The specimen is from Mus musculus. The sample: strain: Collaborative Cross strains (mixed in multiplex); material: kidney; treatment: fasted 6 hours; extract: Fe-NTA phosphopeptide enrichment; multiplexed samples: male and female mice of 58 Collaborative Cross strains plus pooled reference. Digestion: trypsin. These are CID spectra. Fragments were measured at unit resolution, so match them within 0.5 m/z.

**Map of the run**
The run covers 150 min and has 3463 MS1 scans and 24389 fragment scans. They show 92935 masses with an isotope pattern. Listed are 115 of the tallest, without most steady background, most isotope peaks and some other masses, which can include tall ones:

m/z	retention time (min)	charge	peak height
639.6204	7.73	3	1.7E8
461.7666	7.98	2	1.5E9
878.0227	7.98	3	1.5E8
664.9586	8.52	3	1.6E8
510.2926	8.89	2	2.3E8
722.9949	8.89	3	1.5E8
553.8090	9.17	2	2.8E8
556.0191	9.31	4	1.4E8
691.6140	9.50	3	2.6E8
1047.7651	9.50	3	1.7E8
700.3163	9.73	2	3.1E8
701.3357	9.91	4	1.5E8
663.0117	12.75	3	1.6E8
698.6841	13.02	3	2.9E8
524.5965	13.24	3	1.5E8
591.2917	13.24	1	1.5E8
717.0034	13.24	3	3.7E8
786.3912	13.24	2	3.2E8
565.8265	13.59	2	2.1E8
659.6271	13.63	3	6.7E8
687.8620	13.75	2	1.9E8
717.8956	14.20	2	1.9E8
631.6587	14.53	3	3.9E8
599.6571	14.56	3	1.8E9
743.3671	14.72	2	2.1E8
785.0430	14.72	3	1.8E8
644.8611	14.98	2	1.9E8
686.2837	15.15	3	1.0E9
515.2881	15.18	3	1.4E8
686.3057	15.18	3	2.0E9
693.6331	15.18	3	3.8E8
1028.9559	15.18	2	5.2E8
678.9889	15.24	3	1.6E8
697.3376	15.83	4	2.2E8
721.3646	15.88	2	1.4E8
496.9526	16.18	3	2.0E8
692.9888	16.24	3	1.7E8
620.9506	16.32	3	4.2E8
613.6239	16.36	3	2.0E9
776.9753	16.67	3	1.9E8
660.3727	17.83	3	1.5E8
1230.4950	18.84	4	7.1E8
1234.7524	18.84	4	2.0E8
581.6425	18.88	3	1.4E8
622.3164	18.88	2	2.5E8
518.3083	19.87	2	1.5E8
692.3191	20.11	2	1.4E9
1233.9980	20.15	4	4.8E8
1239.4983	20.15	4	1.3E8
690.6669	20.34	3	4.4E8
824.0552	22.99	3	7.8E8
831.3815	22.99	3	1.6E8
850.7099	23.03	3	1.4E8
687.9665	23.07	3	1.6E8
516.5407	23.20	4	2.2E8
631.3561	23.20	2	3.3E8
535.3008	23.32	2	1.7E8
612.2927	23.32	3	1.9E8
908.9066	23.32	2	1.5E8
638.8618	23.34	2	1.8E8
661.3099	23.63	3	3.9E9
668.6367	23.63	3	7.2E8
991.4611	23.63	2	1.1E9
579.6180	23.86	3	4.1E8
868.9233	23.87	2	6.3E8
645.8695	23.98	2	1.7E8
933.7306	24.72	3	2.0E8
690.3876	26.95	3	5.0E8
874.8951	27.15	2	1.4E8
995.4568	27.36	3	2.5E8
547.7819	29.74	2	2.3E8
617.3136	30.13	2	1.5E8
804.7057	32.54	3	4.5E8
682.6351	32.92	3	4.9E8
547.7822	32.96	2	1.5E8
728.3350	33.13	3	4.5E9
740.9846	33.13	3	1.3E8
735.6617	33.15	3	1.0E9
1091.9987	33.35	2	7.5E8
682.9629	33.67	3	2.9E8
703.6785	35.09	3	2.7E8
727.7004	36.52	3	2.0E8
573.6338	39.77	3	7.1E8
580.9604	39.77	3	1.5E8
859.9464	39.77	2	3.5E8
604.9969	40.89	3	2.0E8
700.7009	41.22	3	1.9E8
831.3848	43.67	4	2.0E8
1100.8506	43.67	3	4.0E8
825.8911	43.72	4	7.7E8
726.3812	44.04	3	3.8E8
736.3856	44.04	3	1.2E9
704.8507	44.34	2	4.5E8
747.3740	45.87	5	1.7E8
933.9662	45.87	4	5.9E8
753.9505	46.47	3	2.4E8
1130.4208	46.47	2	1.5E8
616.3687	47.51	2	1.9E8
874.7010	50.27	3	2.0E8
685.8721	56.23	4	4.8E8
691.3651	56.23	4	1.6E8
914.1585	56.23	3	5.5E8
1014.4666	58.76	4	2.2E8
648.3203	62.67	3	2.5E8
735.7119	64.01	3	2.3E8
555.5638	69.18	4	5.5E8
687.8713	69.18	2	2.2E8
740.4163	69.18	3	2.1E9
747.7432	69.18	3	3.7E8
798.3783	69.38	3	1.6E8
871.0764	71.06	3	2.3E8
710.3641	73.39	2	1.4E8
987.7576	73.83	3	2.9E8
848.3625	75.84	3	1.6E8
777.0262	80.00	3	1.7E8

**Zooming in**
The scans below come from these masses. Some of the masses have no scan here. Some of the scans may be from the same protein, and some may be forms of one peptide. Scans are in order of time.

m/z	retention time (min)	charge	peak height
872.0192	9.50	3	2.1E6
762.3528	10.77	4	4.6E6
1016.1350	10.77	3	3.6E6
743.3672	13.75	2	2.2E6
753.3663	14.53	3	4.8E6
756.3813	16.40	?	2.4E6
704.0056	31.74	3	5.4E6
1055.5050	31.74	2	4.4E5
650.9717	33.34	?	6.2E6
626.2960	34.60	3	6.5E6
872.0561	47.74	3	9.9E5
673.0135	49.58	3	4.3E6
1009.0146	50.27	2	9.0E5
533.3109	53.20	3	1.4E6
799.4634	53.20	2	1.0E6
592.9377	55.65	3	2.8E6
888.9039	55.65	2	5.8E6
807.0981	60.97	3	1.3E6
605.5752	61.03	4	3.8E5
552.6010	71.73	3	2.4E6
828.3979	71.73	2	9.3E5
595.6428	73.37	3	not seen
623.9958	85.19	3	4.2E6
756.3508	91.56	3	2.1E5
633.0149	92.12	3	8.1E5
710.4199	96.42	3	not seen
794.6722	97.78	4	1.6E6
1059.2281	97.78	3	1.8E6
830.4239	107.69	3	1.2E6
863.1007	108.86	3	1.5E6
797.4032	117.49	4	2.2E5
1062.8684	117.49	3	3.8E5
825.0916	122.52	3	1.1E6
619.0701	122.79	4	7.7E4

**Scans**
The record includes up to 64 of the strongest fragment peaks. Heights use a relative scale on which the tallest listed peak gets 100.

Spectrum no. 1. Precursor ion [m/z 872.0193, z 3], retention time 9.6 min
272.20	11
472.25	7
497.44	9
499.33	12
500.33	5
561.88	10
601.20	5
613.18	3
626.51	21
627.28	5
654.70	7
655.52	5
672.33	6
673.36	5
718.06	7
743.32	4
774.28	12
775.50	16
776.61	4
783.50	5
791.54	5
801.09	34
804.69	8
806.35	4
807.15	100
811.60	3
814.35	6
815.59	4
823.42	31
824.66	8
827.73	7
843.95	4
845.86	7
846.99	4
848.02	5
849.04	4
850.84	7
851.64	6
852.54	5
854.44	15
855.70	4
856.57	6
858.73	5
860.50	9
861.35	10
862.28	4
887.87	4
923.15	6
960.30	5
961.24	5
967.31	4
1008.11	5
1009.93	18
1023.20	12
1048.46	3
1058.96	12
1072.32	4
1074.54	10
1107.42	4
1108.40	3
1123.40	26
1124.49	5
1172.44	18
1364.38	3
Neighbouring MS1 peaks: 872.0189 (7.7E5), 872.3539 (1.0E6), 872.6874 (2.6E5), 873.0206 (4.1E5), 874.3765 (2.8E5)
Fragment matches:
- y(2), 272.20
- y(4), 472.25
- y(5), 601.20
- y(6), 672.33
- y(7), 801.09
- y(15)++, 861.35
- b(18)++, 1172.44
What it could be:
1. [TMTpro]-QDSEEDSEEDSEEEAEEAPR: leaning, 70%

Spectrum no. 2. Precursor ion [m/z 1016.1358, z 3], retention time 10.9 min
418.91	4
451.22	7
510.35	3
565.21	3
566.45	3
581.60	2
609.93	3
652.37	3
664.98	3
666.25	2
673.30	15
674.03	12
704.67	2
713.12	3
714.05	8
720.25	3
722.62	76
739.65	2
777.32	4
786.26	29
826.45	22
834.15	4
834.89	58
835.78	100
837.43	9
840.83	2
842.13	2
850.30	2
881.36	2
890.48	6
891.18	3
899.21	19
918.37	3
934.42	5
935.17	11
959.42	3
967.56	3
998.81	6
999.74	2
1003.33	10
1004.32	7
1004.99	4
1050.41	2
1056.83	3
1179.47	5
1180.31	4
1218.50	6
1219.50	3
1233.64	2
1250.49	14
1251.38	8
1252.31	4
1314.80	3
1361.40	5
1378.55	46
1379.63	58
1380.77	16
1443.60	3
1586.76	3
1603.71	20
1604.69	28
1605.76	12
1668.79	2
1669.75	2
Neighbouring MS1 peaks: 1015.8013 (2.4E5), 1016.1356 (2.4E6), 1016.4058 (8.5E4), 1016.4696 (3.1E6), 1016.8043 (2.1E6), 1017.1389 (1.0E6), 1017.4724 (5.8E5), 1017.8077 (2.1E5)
Fragment matches:
- y(1), 451.22
- y(2), 565.21
- y(3), 652.37
- y(10)-H3PO4++, 673.30
- y(9)++, 674.03
- b(5), 720.25
- y(10)++, 722.62
- y(11)-H2O++, 777.32
- y(11)++, 786.26
- y(12)++, 834.89
- y(13)++, 899.21
- b(7)-NH3, 918.37
- y(14)++, 934.42
- y(15)++, 998.81
- y(6), 1003.33
- y(6) 13C, 1004.32
- b(8), 1050.41
- y(8), 1218.50
- b(10), 1250.49
- b(10) 13C, 1251.38
- b(11), 1378.55
- y(10), 1443.60
- b(13), 1603.71
- y(12), 1668.79
- y(12) 13C, 1669.75
What it could be:
1. [TMTpro]-DGGGENTDEAQPQPQSQS[Phospho]PSSNK[TMTpro]: fairly confident, 95%

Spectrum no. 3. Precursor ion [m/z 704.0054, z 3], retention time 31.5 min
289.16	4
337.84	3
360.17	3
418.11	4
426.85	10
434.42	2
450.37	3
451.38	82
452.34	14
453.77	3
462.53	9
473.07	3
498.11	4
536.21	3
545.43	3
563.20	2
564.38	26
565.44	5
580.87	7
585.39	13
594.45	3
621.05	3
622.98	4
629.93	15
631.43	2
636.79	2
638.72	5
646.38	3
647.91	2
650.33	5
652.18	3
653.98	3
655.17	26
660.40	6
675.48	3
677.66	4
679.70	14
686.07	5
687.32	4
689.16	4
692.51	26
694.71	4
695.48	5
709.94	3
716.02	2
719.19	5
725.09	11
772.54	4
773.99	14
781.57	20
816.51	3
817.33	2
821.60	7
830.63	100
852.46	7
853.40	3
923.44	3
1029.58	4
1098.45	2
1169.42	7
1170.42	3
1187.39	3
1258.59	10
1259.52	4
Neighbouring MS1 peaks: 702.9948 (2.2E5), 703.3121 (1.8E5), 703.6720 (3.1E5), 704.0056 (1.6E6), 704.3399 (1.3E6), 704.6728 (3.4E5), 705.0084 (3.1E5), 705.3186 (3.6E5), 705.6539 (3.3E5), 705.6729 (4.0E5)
Fragment matches:
- y(4)++, 426.85
- y(1), 451.38
- y(1) 13C, 452.34
- y(5)++, 462.53
- b(8)-H3PO4++, 545.43
- y(2), 564.38
- y(2) 13C, 565.44
- b(9)-H3PO4++, 580.87
- b(8)-H2O++, 585.39
- b(8)++, 594.45
- b(9)++, 629.93
- b(3), 650.33
- y(3)-NH3, 675.48
- y(3), 692.51
- b(10)++, 709.94
- b(11)-H3PO4++, 725.09
- b(11)++, 773.99
- b(12)-H3PO4++, 781.57
- b(5)-H3PO4, 816.51
- b(12)++, 830.63
- y(4), 852.46
- y(4) 13C, 853.40
- b(6), 1029.58
- b(7)-H2O, 1098.45
- b(9), 1258.59
- b(9) 13C, 1259.52
What it could be:
1. [TMTpro]-ESES[Phospho]PDSAAC[Carbamidomethyl]QIK[TMTpro]: fairly confident, 90%
2. [TMTpro]-ES[Phospho]ESPDSAAC[Carbamidomethyl]QIK[TMTpro]: doubtful, 5%
The fragments leave the site open.

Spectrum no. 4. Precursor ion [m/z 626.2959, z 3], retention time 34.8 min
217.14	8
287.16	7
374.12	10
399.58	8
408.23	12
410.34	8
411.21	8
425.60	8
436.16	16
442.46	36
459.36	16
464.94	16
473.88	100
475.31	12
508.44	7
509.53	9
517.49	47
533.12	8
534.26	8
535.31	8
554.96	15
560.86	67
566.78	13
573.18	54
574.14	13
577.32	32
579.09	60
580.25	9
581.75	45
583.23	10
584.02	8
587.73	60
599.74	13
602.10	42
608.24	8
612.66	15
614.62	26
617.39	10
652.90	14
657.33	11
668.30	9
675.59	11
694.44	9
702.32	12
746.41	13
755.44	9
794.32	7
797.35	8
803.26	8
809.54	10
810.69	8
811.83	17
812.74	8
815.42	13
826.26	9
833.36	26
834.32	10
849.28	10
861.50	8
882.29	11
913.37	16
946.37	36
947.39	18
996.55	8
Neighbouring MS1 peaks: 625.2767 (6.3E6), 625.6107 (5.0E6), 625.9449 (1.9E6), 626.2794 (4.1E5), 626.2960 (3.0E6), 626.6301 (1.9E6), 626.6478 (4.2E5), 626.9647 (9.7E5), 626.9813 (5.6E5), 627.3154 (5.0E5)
Fragment matches:
- y(7)++, 425.60
- y(4), 436.16
- y(8)++, 473.88
- b(2)-H3PO4, 475.31
- y(9)++, 517.49
- y(5) or b(2), 573.18
- b(8)-H2O++, 579.09
- y(12)++ or b(9)++, 652.90
- b(3)-H2O, 668.30
- y(6), 702.32
- b(5)-H3PO4, 746.41
- b(5)-H2O, 826.26
- b(6)-H3PO4, 833.36
- b(6)-H3PO4 13C, 834.32
- y(7), 849.28
- b(6)-H2O, 913.37
- y(8), 946.37
- y(8) 13C, 947.39
What it could be:
1. [TMTpro]-TS[Phospho]LSASPFEHSSSR: tentative, 45%
2. [TMTpro]-TSLS[Phospho]ASPFEHSSSR: doubtful, 30%
3. [TMTpro]-T[Phospho]SLSASPFEHSSSR: doubtful, 15%
4. [TMTpro]-TSLSAS[Phospho]PFEHSSSR: doubtful, 10%
The fragments leave the site open.

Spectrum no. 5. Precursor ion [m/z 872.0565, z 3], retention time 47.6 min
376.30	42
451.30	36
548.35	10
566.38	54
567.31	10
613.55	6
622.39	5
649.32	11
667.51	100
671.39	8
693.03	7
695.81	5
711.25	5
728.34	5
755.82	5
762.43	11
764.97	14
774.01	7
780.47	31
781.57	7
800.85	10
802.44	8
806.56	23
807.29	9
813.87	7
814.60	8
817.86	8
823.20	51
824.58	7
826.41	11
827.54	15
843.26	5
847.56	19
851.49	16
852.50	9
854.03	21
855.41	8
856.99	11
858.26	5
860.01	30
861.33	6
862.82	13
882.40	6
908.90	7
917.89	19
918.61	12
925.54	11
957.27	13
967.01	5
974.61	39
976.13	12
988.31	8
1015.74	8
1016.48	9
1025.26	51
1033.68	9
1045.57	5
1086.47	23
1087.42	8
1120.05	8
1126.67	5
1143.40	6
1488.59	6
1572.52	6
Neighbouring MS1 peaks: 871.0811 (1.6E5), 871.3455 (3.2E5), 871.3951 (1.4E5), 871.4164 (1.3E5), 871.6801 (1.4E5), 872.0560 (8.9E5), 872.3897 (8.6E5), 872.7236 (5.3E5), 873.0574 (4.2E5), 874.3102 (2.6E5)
Fragment matches:
- b(1), 376.30
- y(1), 451.30
- y(2)-H2O, 548.35
- y(2), 566.38
- y(2) 13C, 567.31
- b(3)-H2O, 622.39
- y(3)-H2O, 649.32
- y(3), 667.51
- b(10)-H2O++, 671.39
- y(9)++, 693.03
- b(11)-H3PO4++, 695.81
- b(4), 711.25
- b(5)-H3PO4, 728.34
- y(4)-H2O, 762.43
- y(11)++, 764.97
- y(4), 780.47
- y(4) 13C, 781.57
- b(12)++, 802.44
- b(5), 826.41
- y(5), 851.49
- y(5) 13C, 852.50
- b(13)++, 882.40
- b(14)-H2O++, 908.90
- b(14)++, 917.89
- b(15)-H3PO4++, 925.54
- b(15)++, 974.61
- b(16)-H3PO4++, 976.13
- y(15)++, 988.31
- b(16)++, 1025.26
- b(17)-H3PO4++, 1033.68
- b(8)-H3PO4, 1045.57
- b(7), 1086.47
- b(7) 13C, 1087.42
- y(17)++, 1120.05
- y(7), 1126.67
- b(8), 1143.40
- b(11), 1488.59
What it could be:
1. [TMTpro]-APS[Phospho]ADMEGSEEDC[Carbamidomethyl]ALTDK[TMTpro]: confident, 99%

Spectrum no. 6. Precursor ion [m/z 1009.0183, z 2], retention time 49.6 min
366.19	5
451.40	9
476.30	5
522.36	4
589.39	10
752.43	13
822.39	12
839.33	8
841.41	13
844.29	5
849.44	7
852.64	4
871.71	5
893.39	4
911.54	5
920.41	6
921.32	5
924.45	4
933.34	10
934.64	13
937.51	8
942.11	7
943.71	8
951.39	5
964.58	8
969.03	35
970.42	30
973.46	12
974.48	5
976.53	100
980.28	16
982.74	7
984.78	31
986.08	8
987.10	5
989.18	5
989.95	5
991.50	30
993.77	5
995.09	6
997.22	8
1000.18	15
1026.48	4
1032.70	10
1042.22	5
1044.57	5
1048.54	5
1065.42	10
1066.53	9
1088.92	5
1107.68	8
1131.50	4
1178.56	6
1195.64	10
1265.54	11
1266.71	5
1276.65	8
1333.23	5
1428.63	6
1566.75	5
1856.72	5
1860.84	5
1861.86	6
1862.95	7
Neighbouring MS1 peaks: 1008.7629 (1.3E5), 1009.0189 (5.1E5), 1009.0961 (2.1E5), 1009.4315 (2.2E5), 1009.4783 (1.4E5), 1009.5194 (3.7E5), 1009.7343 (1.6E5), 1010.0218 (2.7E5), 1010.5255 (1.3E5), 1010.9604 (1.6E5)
Fragment matches:
- y(1), 451.40
- b(2), 476.30
- y(2), 522.36
- b(3), 589.39
- b(4), 752.43
- y(4) or b(5)-NH3, 822.39
- b(5), 839.33
- a(6), 924.45
- y(5)-H2O, 933.34
- b(6)-H2O, 934.64
- y(5), 951.39
- precursor-H2O++, 1000.18
- y(6), 1065.42
- b(8), 1195.64
- y(8), 1265.54
- y(8) 13C, 1266.71
- y(9), 1428.63
- b(11), 1566.75
What it could be:
1. [TMTpro]-GNIYSLNEGY[Phospho]AK[TMTpro]: confident, 99%

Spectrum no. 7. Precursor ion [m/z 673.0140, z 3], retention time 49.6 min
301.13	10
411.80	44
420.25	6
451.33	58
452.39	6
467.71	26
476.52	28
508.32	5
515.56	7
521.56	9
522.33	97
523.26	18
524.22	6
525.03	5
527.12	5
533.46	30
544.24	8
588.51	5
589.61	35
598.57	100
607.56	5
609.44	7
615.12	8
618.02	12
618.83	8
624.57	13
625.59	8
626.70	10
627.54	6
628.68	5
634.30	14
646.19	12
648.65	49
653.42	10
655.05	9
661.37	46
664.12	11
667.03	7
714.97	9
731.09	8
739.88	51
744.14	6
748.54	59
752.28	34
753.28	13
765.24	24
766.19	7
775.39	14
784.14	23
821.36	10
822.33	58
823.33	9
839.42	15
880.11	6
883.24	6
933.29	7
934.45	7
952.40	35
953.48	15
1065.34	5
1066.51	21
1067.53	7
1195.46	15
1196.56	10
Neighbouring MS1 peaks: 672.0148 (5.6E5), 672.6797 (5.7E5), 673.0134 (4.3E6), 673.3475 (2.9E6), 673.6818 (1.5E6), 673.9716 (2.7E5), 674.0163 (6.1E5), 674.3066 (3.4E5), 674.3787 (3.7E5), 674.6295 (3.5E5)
Same neutral mass as scan 6, at another charge and at about the same time. Shared peaks include scan 6's b(4), b(5), b(8), y(1), y(2) and y(6).
Fragment matches:
- y(4)++, 411.80
- y(1), 451.33
- y(1) 13C, 452.39
- b(6)-H2O++, 467.71
- y(2), 522.33
- y(2) 13C, 523.26
- y(6)++, 533.46
- b(8)++, 598.57
- b(9)-H2O++, 618.02
- b(9)++, 626.70
- precursor-H2O+++, 667.03
- y(9)++, 714.97
- b(10)++, 748.54
- b(4), 752.28
- b(4) 13C, 753.28
- y(3), 765.24
- y(3) 13C, 766.19
- b(11)++, 784.14
- b(5)-H2O, 821.36
- y(4), 822.33
- y(4) 13C, 823.33
- b(5), 839.42
- y(5)-H2O, 933.29
- b(6), 952.40
- b(6) 13C, 953.48
- y(6), 1065.34
- b(7), 1066.51
- b(7) 13C, 1067.53
- b(8), 1195.46
- b(8) 13C, 1196.56
What it could be:
1. [TMTpro]-GNIYSLNEGY[Phospho]AK[TMTpro]: confident, 99%

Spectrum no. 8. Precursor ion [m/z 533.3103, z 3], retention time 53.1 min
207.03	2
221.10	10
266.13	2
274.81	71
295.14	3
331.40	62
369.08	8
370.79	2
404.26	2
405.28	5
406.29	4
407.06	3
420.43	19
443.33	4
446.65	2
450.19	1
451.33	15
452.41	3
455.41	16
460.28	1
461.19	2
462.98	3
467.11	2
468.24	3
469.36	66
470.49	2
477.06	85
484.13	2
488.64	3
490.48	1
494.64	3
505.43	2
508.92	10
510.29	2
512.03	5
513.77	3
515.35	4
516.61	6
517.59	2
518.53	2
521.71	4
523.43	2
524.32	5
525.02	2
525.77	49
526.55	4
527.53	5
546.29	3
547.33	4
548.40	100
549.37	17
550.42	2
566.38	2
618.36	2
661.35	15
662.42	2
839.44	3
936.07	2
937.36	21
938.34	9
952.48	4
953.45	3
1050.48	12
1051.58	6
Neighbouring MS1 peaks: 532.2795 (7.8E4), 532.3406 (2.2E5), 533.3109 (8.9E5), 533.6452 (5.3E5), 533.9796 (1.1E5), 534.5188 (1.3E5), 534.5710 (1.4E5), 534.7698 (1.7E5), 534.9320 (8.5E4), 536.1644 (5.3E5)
Fragment matches:
- y(2)++, 274.81
- y(3)++, 331.40
- b(4)++, 405.28
- y(1), 451.33
- y(1) 13C, 452.41
- b(6)++ or y(6)++, 525.77
- y(2), 548.40
- y(3), 661.35
- b(5), 937.36
- b(5) 13C, 938.34
- b(6), 1050.48
- b(6) 13C, 1051.58
What it could be:
1. [TMTpro]-EDIM[Oxidation]QLPK[TMTpro]: fairly confident, 95%

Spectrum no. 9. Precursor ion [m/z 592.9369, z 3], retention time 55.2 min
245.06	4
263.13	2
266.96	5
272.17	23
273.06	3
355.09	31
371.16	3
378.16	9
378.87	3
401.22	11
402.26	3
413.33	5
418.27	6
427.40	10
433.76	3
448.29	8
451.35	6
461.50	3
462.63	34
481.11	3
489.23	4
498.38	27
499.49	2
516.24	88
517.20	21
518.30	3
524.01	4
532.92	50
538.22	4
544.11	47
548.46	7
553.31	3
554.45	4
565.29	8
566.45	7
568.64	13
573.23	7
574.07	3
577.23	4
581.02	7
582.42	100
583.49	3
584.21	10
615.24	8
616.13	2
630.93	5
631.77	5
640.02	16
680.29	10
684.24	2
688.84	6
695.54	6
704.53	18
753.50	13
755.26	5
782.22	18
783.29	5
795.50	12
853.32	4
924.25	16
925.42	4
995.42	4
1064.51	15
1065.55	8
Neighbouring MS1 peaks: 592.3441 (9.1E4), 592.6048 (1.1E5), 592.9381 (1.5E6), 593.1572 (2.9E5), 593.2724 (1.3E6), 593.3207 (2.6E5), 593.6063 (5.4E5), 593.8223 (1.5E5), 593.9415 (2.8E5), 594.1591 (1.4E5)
Fragment matches:
- y(2), 272.17
- y(7)-H3PO4++, 378.16
- y(3), 401.22
- y(3) 13C, 402.26
- b(1), 418.27
- y(7)++, 427.40
- b(5)++, 462.63
- b(6)-H2O++, 489.23
- b(6)++, 498.38
- y(4), 516.24
- y(4) 13C, 517.20
- b(7)-H3PO4++, 532.92
- b(2), 565.29
- y(5), 615.24
- y(5) 13C, 616.13
- b(9)-H3PO4++, 640.02
- b(3) or y(11)++, 680.29
- y(6)-H3PO4, 684.24
- b(9)++, 688.84
- b(10)-H3PO4++, 704.53
- b(10)++, 753.50
- y(7)-H3PO4, 755.26
- y(6), 782.22
- y(6) 13C, 783.29
- b(4), 795.50
- y(7), 853.32
- b(6), 995.42
- b(7)-H3PO4, 1064.51
- b(7)-H3PO4 13C, 1065.55
What it could be:
1. [TMTpro]-LFDDEAS[Phospho]VDEPR: confident, 99%

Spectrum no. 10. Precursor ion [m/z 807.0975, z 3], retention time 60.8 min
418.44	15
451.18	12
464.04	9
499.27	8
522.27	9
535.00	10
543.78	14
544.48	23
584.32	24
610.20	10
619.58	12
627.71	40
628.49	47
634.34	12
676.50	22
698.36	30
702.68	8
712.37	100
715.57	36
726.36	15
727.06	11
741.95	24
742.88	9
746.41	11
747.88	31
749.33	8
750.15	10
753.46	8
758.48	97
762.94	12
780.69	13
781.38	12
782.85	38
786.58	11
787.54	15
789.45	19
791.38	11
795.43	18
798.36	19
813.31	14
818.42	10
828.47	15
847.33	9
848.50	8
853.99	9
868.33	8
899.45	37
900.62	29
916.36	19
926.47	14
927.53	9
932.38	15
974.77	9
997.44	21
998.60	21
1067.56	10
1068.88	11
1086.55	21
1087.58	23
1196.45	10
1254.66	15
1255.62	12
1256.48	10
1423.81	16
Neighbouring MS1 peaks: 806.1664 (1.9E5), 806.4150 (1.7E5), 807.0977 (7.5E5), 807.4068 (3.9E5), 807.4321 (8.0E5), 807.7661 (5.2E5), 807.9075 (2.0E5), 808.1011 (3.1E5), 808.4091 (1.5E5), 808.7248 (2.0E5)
Fragment matches:
- y(4), 522.27
- y(10)++, 543.78
- y(12)++, 627.71
- y(14)++, 712.37
- b(11)++ or b(4)-H3PO4, 715.57
- y(6), 746.41
- y(15)++, 747.88
- b(19)+++, 749.33
- b(4), 813.31
- b(5)-H3PO4 or b(14)-H2O++, 828.47
- y(7), 847.33
- b(6)-H3PO4, 899.45
- b(5), 926.47
- b(5) 13C, 927.53
- y(19)++, 974.77
- b(6), 997.44
- b(8)-H3PO4, 1067.56
- y(10), 1086.55
- y(12), 1254.66
- y(12) 13C, 1255.62
What it could be:
1. [TMTpro]-S[Phospho]ELVLAPAPAPAATHSPLHR: fairly confident, 90%

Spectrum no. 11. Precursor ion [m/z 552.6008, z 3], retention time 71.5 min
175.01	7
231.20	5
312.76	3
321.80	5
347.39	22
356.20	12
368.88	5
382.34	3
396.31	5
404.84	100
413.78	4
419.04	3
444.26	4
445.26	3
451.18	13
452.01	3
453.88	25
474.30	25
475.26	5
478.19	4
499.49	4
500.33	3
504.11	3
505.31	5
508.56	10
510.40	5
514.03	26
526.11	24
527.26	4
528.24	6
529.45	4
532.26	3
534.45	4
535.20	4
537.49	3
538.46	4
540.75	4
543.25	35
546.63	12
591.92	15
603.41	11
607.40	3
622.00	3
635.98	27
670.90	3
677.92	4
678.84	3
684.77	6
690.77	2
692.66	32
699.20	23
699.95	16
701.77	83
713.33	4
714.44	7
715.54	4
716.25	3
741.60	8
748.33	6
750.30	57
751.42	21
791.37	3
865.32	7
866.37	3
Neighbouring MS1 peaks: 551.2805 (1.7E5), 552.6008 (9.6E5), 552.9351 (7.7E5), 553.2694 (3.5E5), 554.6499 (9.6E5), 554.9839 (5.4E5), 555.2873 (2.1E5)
Fragment matches:
- y(1), 175.01
- b(3)-H3PO4++, 347.39
- b(4)-H3PO4++, 404.84
- b(4)++, 453.88
- y(3), 474.30
- y(3) 13C, 475.26
- b(5)-H3PO4++, 478.19
- b(6)-H3PO4++, 543.25
- precursor-H2O+++, 546.63
- b(6)++, 591.92
- b(7)-H3PO4++, 635.98
- b(7)++, 684.77
- b(8)-H3PO4++, 692.66
- y(5), 750.30
- y(5) 13C, 751.42
- b(3), 791.37
- y(6), 865.32
- y(6) 13C, 866.37
What it could be:
1. [TMTpro]-RYS[Phospho]DFEWLR: confident, 99%

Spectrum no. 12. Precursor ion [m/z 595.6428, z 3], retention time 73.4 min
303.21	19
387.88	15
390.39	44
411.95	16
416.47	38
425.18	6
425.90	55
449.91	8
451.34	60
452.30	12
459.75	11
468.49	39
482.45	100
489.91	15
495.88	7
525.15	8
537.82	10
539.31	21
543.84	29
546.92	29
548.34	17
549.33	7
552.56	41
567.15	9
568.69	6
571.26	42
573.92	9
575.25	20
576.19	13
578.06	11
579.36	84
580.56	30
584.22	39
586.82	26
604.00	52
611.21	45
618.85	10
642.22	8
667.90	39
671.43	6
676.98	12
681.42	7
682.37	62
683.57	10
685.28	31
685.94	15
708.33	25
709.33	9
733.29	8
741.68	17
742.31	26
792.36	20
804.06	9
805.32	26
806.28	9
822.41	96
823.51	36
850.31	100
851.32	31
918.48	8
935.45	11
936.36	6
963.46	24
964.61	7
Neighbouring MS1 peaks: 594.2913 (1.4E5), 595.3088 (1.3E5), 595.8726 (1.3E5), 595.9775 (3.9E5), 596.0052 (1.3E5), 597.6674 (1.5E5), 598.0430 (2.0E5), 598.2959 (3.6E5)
Fragment matches:
- y(2), 303.21
- y(6)++, 411.95
- y(3), 416.47
- y(7)++, 468.49
- b(6)++, 482.45
- a(2) or b(7)++, 539.31
- y(9)++, 552.56
- y(4), 579.36
- y(4) 13C, 580.56
- b(8)++, 604.00
- b(3), 682.37
- b(9)++, 685.28
- y(5), 708.33
- y(5) 13C, 709.33
- y(6), 822.41
- y(6) 13C, 823.51
- b(5), 850.31
- b(5) 13C, 851.32
- y(7)-NH3, 918.48
- y(7), 935.45
- y(7) 13C, 936.36
- b(6), 963.46
- b(6) 13C, 964.61
What it could be:
1. [TMTpro]-DFDPAINEYLQR: confident, 99%

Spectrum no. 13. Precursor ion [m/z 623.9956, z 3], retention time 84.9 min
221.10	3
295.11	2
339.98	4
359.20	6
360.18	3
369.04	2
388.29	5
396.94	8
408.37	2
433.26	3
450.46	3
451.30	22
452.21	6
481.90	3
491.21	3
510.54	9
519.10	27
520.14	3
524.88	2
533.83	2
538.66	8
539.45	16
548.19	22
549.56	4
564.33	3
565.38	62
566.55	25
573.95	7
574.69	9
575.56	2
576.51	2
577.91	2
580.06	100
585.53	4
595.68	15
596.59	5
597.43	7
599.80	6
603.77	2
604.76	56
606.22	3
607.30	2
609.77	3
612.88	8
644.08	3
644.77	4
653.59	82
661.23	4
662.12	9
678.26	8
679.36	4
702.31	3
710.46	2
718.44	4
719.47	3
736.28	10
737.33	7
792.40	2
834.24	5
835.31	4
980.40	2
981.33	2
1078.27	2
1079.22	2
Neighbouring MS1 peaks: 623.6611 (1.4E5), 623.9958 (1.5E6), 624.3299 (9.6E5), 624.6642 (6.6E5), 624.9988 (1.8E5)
Fragment matches:
- y(1), 451.30
- y(1) 13C, 452.21
- y(6)-NH3++, 510.54
- y(6)++, 519.10
- b(6)++, 539.45
- b(7)-H3PO4++ or y(2)-NH3, 548.19
- y(2), 565.38
- y(2) 13C, 566.55
- b(8)-H3PO4++, 604.76
- b(8)++, 653.59
- y(3), 678.26
- y(3) 13C, 679.36
- b(4)-H3PO4, 736.28
- y(4), 792.40
- b(4), 834.24
What it could be:
1. [TMTpro]-QSS[Phospho]FPFNLNK[TMTpro]: leaning, 80%
2. [TMTpro]-QS[Phospho]SFPFNLNK[TMTpro]: doubtful, 20%
The fragments leave the site open.

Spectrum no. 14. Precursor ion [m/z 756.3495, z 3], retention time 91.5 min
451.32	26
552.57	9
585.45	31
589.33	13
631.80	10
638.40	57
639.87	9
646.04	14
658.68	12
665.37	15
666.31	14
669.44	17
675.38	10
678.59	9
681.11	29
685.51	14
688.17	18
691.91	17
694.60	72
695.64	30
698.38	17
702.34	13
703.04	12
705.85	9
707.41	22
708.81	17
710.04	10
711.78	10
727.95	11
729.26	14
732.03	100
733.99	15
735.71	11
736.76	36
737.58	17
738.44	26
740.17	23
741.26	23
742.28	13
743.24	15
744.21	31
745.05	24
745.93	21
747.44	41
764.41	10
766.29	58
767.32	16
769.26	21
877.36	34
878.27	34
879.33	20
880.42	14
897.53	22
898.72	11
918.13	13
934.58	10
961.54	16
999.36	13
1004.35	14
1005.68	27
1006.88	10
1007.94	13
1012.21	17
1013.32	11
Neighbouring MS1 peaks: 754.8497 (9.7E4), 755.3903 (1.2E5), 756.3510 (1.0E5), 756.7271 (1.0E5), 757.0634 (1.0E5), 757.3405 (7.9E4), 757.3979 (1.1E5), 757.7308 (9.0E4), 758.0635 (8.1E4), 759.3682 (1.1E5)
Fragment matches:
- b(8)-H3PO4++, 589.33
- b(8)++, 638.40
- b(9)-H3PO4++, 646.04
- y(13)++, 675.38
- b(9)++, 694.60
- b(10)-H3PO4++, 702.34
- b(3), 732.03
- y(7), 766.29
- y(7) 13C, 767.32
- b(15)++ or b(16)-H3PO4++, 1007.94
What it could be:
1. [TMTpro]-S[Phospho]M[Oxidation]LWQGDGLLPDTAEPH: tentative, 50%

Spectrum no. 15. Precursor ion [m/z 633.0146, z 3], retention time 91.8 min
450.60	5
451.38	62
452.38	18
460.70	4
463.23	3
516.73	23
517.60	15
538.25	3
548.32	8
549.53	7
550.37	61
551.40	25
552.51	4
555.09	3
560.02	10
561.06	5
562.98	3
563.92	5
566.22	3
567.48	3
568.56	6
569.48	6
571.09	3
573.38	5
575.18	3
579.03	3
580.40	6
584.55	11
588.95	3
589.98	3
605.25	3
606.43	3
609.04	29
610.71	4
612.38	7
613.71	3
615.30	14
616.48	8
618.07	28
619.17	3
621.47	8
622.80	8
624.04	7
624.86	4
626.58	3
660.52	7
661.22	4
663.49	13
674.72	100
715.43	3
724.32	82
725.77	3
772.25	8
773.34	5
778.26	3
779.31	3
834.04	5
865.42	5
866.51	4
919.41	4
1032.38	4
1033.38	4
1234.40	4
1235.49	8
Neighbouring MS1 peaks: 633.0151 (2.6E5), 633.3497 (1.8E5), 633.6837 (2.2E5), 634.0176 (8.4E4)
Fragment matches:
- y(1), 451.38
- y(1) 13C, 452.38
- b(7)++, 516.73
- y(2), 550.37
- y(2) 13C, 551.40
- b(9)-H2O++, 609.04
- b(9)++, 618.07
- y(3), 663.49
- b(10)++ or b(11)-H3PO4++, 674.72
- b(11)++, 724.32
- b(6), 919.41
What it could be:
1. [TMTpro]-SGS[Phospho]GVFISDIVK[TMTpro]: tentative, 60%
2. [TMTpro]-S[Phospho]GSGVFISDIVK[TMTpro]: tentative, 40%
The fragments leave the site open.

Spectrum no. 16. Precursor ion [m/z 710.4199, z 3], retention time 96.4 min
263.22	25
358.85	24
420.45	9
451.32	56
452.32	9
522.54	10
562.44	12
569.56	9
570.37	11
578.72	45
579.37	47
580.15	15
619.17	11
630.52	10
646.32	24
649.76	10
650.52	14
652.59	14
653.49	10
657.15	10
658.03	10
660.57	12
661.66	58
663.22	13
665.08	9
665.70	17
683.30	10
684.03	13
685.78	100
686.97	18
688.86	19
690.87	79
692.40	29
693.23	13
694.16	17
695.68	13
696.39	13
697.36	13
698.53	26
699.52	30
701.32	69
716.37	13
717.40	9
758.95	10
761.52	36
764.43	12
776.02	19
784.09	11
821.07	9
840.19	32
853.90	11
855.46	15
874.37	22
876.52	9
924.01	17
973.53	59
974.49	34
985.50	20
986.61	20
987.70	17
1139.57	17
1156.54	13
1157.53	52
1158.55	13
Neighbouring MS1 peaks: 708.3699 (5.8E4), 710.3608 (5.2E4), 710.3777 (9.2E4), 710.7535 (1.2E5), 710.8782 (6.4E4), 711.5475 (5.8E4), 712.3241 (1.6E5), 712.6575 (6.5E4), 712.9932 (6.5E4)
Fragment matches:
- y(3)++, 358.85
- y(1), 451.32
- y(1) 13C, 452.32
- y(7)++, 578.72
- y(2), 579.37
- b(3), 646.32
- y(3), 716.37
- b(4), 761.52
- b(11)++, 776.02
- b(12)++, 840.19
- y(12)++, 855.46
- b(6), 973.53
- b(6) 13C, 974.49
- y(7)-NH3, 1139.57
- y(7), 1156.54
What it could be:
1. [TMTpro]-DILDIVPTEIHQK[TMTpro]: confident, 99%

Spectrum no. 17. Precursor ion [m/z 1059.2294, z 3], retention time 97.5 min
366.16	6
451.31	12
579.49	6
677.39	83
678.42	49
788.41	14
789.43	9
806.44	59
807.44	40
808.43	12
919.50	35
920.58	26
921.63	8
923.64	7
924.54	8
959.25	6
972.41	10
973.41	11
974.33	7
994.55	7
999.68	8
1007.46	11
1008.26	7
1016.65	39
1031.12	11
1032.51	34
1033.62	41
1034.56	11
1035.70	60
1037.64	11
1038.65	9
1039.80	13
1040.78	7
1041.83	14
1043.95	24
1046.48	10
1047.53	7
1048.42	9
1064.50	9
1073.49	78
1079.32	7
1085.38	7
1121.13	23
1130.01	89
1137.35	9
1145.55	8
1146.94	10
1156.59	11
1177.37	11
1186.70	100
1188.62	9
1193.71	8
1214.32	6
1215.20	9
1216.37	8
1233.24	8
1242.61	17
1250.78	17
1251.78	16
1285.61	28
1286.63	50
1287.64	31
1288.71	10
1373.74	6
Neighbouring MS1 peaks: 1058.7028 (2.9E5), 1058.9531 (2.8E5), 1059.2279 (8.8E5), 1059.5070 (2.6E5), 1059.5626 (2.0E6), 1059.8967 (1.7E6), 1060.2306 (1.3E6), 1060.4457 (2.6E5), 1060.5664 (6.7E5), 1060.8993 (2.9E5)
Fragment matches:
- y(1), 451.31
- y(3), 677.39
- y(4)-H2O, 788.41
- y(4), 806.44
- y(4) 13C, 807.44
- y(5), 919.50
- y(5) 13C, 920.58
- b(14)++, 923.64
- y(6), 1032.51
- b(7), 1073.49
- y(7), 1145.55
- b(8), 1186.70
- b(9), 1285.61
What it could be:
1. [TMTpro]-SSYATC[Carbamidomethyl]VLVSEENTNAIIIEPEK[TMTpro]: confident, 99%

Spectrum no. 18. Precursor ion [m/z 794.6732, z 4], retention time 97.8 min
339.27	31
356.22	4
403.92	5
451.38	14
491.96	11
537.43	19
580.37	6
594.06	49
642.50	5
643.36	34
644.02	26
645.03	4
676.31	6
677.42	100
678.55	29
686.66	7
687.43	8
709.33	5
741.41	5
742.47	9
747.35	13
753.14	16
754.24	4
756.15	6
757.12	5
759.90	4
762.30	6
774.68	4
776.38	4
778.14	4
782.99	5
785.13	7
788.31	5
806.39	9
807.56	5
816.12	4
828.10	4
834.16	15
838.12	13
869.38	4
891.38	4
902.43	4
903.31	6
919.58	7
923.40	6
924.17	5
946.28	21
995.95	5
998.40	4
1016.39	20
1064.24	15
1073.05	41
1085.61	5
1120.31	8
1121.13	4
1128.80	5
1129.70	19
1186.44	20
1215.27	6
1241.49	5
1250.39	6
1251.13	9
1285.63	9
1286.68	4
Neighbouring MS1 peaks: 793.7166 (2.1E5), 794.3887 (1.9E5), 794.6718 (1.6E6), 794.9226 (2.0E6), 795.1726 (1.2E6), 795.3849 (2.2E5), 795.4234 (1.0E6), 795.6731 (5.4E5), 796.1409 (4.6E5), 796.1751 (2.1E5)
The same neutral mass as scan 17, at another charge and at about the same time. Recurring here: that scan's b(8), b(9), b(14)++, y(3), y(4) and y(5).
Fragment matches:
- y(3)++, 339.27
- y(1) or a(2), 451.38
- b(7)++, 537.43
- y(2), 580.37
- b(8)++, 594.06
- b(9)++, 643.36
- y(3), 677.42
- y(3) 13C, 678.55
- b(11)-H2O++, 742.47
- y(4)-H2O, 788.31
- y(4), 806.39
- y(4) 13C, 807.56
- y(12)++, 838.12
- y(5), 919.58
- b(14)++, 923.40
- y(14)++, 946.28
- b(16)++, 1016.39
- b(8), 1186.44
- b(9), 1285.63
- b(9) 13C, 1286.68
What it could be:
1. [TMTpro]-SSYATC[Carbamidomethyl]VLVSEENTNAIIIEPEK[TMTpro]: confident, 99%

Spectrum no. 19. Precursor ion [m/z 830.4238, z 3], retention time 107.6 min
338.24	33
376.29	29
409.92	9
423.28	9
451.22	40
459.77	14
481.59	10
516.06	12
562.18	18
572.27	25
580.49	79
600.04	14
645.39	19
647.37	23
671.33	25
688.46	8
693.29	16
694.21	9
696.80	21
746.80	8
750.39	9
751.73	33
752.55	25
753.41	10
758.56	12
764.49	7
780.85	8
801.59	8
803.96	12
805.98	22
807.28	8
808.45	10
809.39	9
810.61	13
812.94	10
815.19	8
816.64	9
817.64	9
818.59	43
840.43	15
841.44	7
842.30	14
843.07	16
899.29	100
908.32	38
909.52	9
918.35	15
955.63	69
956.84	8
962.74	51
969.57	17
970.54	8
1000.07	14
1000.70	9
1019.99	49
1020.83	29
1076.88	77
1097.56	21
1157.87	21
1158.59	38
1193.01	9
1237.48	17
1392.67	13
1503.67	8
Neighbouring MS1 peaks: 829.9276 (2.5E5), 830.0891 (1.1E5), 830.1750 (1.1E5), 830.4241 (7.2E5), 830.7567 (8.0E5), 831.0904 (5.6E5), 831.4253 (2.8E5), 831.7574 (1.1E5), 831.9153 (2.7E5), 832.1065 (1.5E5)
Fragment matches:
- y(2), 338.24
- b(1), 376.29
- y(3), 451.22
- b(3), 572.27
- y(4), 580.49
- b(10)++ or y(10)-H2O++, 647.37
- b(4), 671.33
- y(5), 693.29
- y(5) 13C, 694.21
- b(11)++, 696.80
- y(12)++, 764.49
- b(5)-NH3, 801.59
- b(13)-H2O++, 816.64
- b(5), 818.59
- y(6), 840.43
- y(6) 13C, 841.44
- b(14)++, 899.29
- b(15)++, 955.63
- b(7), 962.74
- y(7), 969.57
- y(7) 13C, 970.54
- b(16)++, 1019.99
- b(17)++, 1076.88
- y(8), 1097.56
- b(11), 1392.67
What it could be:
1. [TMTpro]-APVVM[Oxidation]GSSEDVQEFLEIYR: confident, 99%

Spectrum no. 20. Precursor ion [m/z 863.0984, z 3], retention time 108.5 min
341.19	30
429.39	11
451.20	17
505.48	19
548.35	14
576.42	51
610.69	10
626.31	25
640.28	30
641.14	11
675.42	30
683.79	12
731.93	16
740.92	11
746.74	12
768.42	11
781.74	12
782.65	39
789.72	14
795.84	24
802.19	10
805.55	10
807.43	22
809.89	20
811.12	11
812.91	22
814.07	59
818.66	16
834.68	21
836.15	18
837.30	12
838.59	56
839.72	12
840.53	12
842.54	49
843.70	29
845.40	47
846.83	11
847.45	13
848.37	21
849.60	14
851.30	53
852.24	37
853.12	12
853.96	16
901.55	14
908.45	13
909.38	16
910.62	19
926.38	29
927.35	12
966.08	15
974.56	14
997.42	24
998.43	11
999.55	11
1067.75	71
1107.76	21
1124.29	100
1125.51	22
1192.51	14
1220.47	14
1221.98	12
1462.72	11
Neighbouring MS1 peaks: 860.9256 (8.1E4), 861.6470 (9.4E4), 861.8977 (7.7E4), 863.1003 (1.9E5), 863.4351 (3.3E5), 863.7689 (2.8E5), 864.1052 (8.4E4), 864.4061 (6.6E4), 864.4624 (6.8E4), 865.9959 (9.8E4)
Fragment matches:
- y(3), 341.19
- a(3), 548.35
- b(3), 576.42
- b(10)-H3PO4++, 626.31
- y(5), 640.28
- y(5) 13C, 641.14
- b(10)++, 675.42
- b(11)++ or y(13)-H2O++, 731.93
- y(13)++, 740.92
- y(6), 768.42
- b(13)-H3PO4++, 782.65
- b(12)++, 795.84
- y(15)++, 838.59
- b(15)-H2O++, 901.55
- y(8)-H2O, 908.45
- y(8)-NH3, 909.38
- b(15)++, 910.62
- y(8), 926.38
- y(8) 13C, 927.35
- b(16)++, 974.56
- y(9), 997.42
- y(9) 13C, 998.43
- b(17)++, 1067.75
- b(18)++, 1124.29
- b(19)++ or a(9), 1192.51
- b(11), 1462.72
What it could be:
1. [TMTpro]-EAAPAS[Phospho]PVLELQAGTQWLHAN: confident, 99%

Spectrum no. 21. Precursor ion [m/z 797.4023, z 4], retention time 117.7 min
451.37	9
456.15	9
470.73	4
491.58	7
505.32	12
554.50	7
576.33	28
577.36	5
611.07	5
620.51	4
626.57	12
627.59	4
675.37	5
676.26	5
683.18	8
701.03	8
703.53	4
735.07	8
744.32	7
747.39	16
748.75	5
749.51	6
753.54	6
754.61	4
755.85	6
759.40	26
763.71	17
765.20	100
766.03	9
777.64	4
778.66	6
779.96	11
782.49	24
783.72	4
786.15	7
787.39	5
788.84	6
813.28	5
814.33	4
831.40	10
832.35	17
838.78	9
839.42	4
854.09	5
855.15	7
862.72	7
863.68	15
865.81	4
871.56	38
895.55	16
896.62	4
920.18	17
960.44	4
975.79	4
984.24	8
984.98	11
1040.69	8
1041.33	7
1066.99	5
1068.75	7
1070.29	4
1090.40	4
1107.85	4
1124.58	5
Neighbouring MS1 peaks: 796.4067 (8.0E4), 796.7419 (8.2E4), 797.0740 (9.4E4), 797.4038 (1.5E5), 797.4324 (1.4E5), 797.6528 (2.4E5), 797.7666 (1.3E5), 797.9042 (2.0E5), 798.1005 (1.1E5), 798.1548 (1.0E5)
Fragment matches:
- y(5) or b(2), 505.32
- b(3), 576.33
- b(3) 13C, 577.36
- y(13)++, 735.07
- b(5), 744.32
- y(14)++, 763.71
- b(13)-H3PO4++, 782.49
- b(13)++, 831.40
- y(23)+++ or y(24)-H3PO4+++, 838.78
- y(24)+++, 871.56
- y(18)++, 984.24
- y(19)++, 1040.69
What it could be:
1. [TMTpro]-EAAPAS[Phospho]PVLELQAGTQWLHANLSGGER: confident, 98%

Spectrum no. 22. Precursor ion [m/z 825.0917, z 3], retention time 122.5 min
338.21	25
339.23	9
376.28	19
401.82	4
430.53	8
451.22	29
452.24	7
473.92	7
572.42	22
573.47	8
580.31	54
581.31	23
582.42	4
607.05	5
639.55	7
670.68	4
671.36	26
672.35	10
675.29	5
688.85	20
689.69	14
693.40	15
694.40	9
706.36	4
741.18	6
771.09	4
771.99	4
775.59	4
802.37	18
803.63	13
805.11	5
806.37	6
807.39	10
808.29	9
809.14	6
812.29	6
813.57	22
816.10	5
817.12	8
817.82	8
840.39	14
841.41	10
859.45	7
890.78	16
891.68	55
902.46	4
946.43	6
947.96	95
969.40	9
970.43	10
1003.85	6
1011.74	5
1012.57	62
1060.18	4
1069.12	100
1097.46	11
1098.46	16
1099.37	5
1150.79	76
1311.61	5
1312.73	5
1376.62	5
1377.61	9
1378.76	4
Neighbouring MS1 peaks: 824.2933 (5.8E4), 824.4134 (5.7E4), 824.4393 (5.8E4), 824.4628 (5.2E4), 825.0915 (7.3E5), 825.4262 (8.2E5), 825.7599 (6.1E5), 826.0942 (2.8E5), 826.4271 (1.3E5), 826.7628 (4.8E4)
Against scan 19, this peptide measures about 16.00 Da lighter. Recurring here: scan 19's b(4), y(2), y(3), y(4), y(5), y(6), y(7) and y(8). Moved by the same mass, divided by the ion's charge: that scan's b(5) to 802.37, b(7) to 946.43, b(11) to 1376.62, b(11)++ to 688.85, b(15)++ to 947.96.
Fragment matches:
- y(2), 338.21
- b(1), 376.28
- y(3), 451.22
- y(3) 13C, 452.24
- b(3), 572.42
- b(3) 13C, 573.47
- y(4), 580.31
- y(4) 13C, 581.31
- b(10)++, 639.55
- b(4), 671.36
- b(4) 13C, 672.35
- y(5)-H2O, 675.29
- b(11)++, 688.85
- y(5), 693.40
- y(5) 13C, 694.40
- b(5), 802.37
- b(13)++, 817.82
- y(6), 840.39
- y(6) 13C, 841.41
- b(6), 859.45
- b(14)++, 890.78
- b(7), 946.43
- b(15)++, 947.96
- y(7), 969.40
- y(8), 1097.46
- y(10), 1311.61
- b(11), 1376.62
What it could be:
1. [TMTpro]-APVVMGSSEDVQEFLEIYR: confident, 99%

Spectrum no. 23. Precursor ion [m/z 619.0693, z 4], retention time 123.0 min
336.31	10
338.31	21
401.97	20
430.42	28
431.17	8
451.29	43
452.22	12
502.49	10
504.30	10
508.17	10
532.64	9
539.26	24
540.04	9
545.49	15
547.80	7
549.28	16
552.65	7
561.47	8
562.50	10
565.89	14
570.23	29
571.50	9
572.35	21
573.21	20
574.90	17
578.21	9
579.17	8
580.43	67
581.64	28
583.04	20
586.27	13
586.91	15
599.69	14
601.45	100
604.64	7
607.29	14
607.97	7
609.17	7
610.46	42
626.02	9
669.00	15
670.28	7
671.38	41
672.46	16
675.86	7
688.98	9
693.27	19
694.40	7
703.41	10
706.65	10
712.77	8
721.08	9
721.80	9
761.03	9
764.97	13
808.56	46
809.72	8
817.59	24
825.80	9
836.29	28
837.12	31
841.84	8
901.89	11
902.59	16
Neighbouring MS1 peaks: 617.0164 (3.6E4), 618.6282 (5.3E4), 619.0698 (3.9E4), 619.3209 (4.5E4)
The same neutral mass as scan 22, at another charge and at about the same time. Shared peaks include that scan's b(3), b(4), b(11)++, b(13)++, y(2), y(3), y(4) and y(5).
Fragment matches:
- y(2), 338.31
- y(3), 451.29
- y(3) 13C, 452.22
- b(3), 572.35
- y(4), 580.43
- b(4), 671.38
- b(4) 13C, 672.46
- b(11)++, 688.98
- y(5), 693.27
- y(5) 13C, 694.40
- y(11)++, 721.08
- b(13)++, 817.59
- y(15)++, 901.89
What it could be:
1. [TMTpro]-APVVMGSSEDVQEFLEIYR: confident, 99%

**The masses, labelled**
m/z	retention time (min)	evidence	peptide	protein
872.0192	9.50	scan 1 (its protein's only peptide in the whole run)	[TMTpro]-QDSEEDSEEDSEEEAEEAPR (uncertain)	Gse1, if the peptide is right (rests on one peptide)
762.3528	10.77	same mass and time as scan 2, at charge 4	[TMTpro]-DGGGENTDEAQPQPQSQS[Phospho]PSSNK[TMTpro]	Ppp2r5d
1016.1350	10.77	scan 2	[TMTpro]-DGGGENTDEAQPQPQSQS[Phospho]PSSNK[TMTpro]	Ppp2r5d
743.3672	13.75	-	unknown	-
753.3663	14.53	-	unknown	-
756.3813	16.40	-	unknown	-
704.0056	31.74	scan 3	[TMTpro]-ESES[Phospho]PDSAAC[Carbamidomethyl]QIK[TMTpro] (site uncertain)	Patj
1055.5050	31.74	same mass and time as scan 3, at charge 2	[TMTpro]-ESES[Phospho]PDSAAC[Carbamidomethyl]QIK[TMTpro] (site uncertain)	Patj
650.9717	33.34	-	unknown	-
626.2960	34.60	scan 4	[TMTpro]-TS[Phospho]LSASPFEHSSSR (site uncertain)	Patj
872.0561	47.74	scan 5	[TMTpro]-APS[Phospho]ADMEGSEEDC[Carbamidomethyl]ALTDK[TMTpro]	Patj
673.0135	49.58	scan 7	[TMTpro]-GNIYSLNEGY[Phospho]AK[TMTpro]	Fbp1
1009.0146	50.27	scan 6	[TMTpro]-GNIYSLNEGY[Phospho]AK[TMTpro]	Fbp1
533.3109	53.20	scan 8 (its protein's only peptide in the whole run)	[TMTpro]-EDIM[Oxidation]QLPK[TMTpro]	Rpa3 (rests on one peptide)
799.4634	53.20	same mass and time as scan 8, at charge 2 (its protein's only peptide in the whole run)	[TMTpro]-EDIM[Oxidation]QLPK[TMTpro]	Rpa3 (rests on one peptide)
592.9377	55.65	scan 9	[TMTpro]-LFDDEAS[Phospho]VDEPR	Patj
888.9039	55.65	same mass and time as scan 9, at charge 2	[TMTpro]-LFDDEAS[Phospho]VDEPR	Patj
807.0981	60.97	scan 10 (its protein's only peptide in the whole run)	[TMTpro]-S[Phospho]ELVLAPAPAPAATHSPLHR	Sphk2 (rests on one peptide)
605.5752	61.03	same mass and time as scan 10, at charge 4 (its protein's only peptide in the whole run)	[TMTpro]-S[Phospho]ELVLAPAPAPAATHSPLHR	Sphk2 (rests on one peptide)
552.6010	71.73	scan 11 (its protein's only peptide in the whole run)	[TMTpro]-RYS[Phospho]DFEWLR	Snx3 (rests on one peptide)
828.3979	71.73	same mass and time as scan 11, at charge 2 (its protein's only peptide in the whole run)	[TMTpro]-RYS[Phospho]DFEWLR	Snx3 (rests on one peptide)
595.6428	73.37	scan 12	[TMTpro]-DFDPAINEYLQR	Fbp1
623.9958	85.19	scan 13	[TMTpro]-QSS[Phospho]FPFNLNK[TMTpro] (site uncertain)	Ppp2r5d
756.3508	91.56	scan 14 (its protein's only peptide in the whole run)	[TMTpro]-S[Phospho]M[Oxidation]LWQGDGLLPDTAEPH (uncertain)	Git2, if the peptide is right (rests on one peptide)
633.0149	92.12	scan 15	[TMTpro]-SGS[Phospho]GVFISDIVK[TMTpro] (site uncertain)	Patj
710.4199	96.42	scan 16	[TMTpro]-DILDIVPTEIHQK[TMTpro]	Fbp1
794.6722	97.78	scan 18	[TMTpro]-SSYATC[Carbamidomethyl]VLVSEENTNAIIIEPEK[TMTpro]	Fbp1
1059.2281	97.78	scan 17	[TMTpro]-SSYATC[Carbamidomethyl]VLVSEENTNAIIIEPEK[TMTpro]	Fbp1
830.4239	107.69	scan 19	[TMTpro]-APVVM[Oxidation]GSSEDVQEFLEIYR	Fbp1
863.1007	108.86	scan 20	[TMTpro]-EAAPAS[Phospho]PVLELQAGTQWLHAN	Patj
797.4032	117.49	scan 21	[TMTpro]-EAAPAS[Phospho]PVLELQAGTQWLHANLSGGER	Patj
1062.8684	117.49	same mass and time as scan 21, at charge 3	[TMTpro]-EAAPAS[Phospho]PVLELQAGTQWLHANLSGGER	Patj
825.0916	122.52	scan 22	[TMTpro]-APVVMGSSEDVQEFLEIYR	Fbp1
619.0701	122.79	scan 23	[TMTpro]-APVVMGSSEDVQEFLEIYR	Fbp1

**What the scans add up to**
- Scans 2 and 13: 2 peptides of Serine/threonine-protein phosphatase 2A 56 kDa regulatory subunit (Ppp2r5d, Q7TNL5). These scans cover residues 28-50 and 80-89 of its 595 residues.
- Scans 3, 4, 5, 9, 15, 20 and 21: 7 peptides of InaD-like protein (Patj, Q63ZW7). These scans cover residues 454-467, 641-652, 897-923, 1213-1230, 1397-1409 and 1588-1599 of its 1834 residues.
- Scans 6, 7, 12, 16, 17, 18, 19, 22 and 23: 5 peptides of Fructose-1,6-bisphosphatase 1 (Fbp1, Q9QXD6). These scans cover residues 88-110, 207-230 and 302-333 of its 338 residues.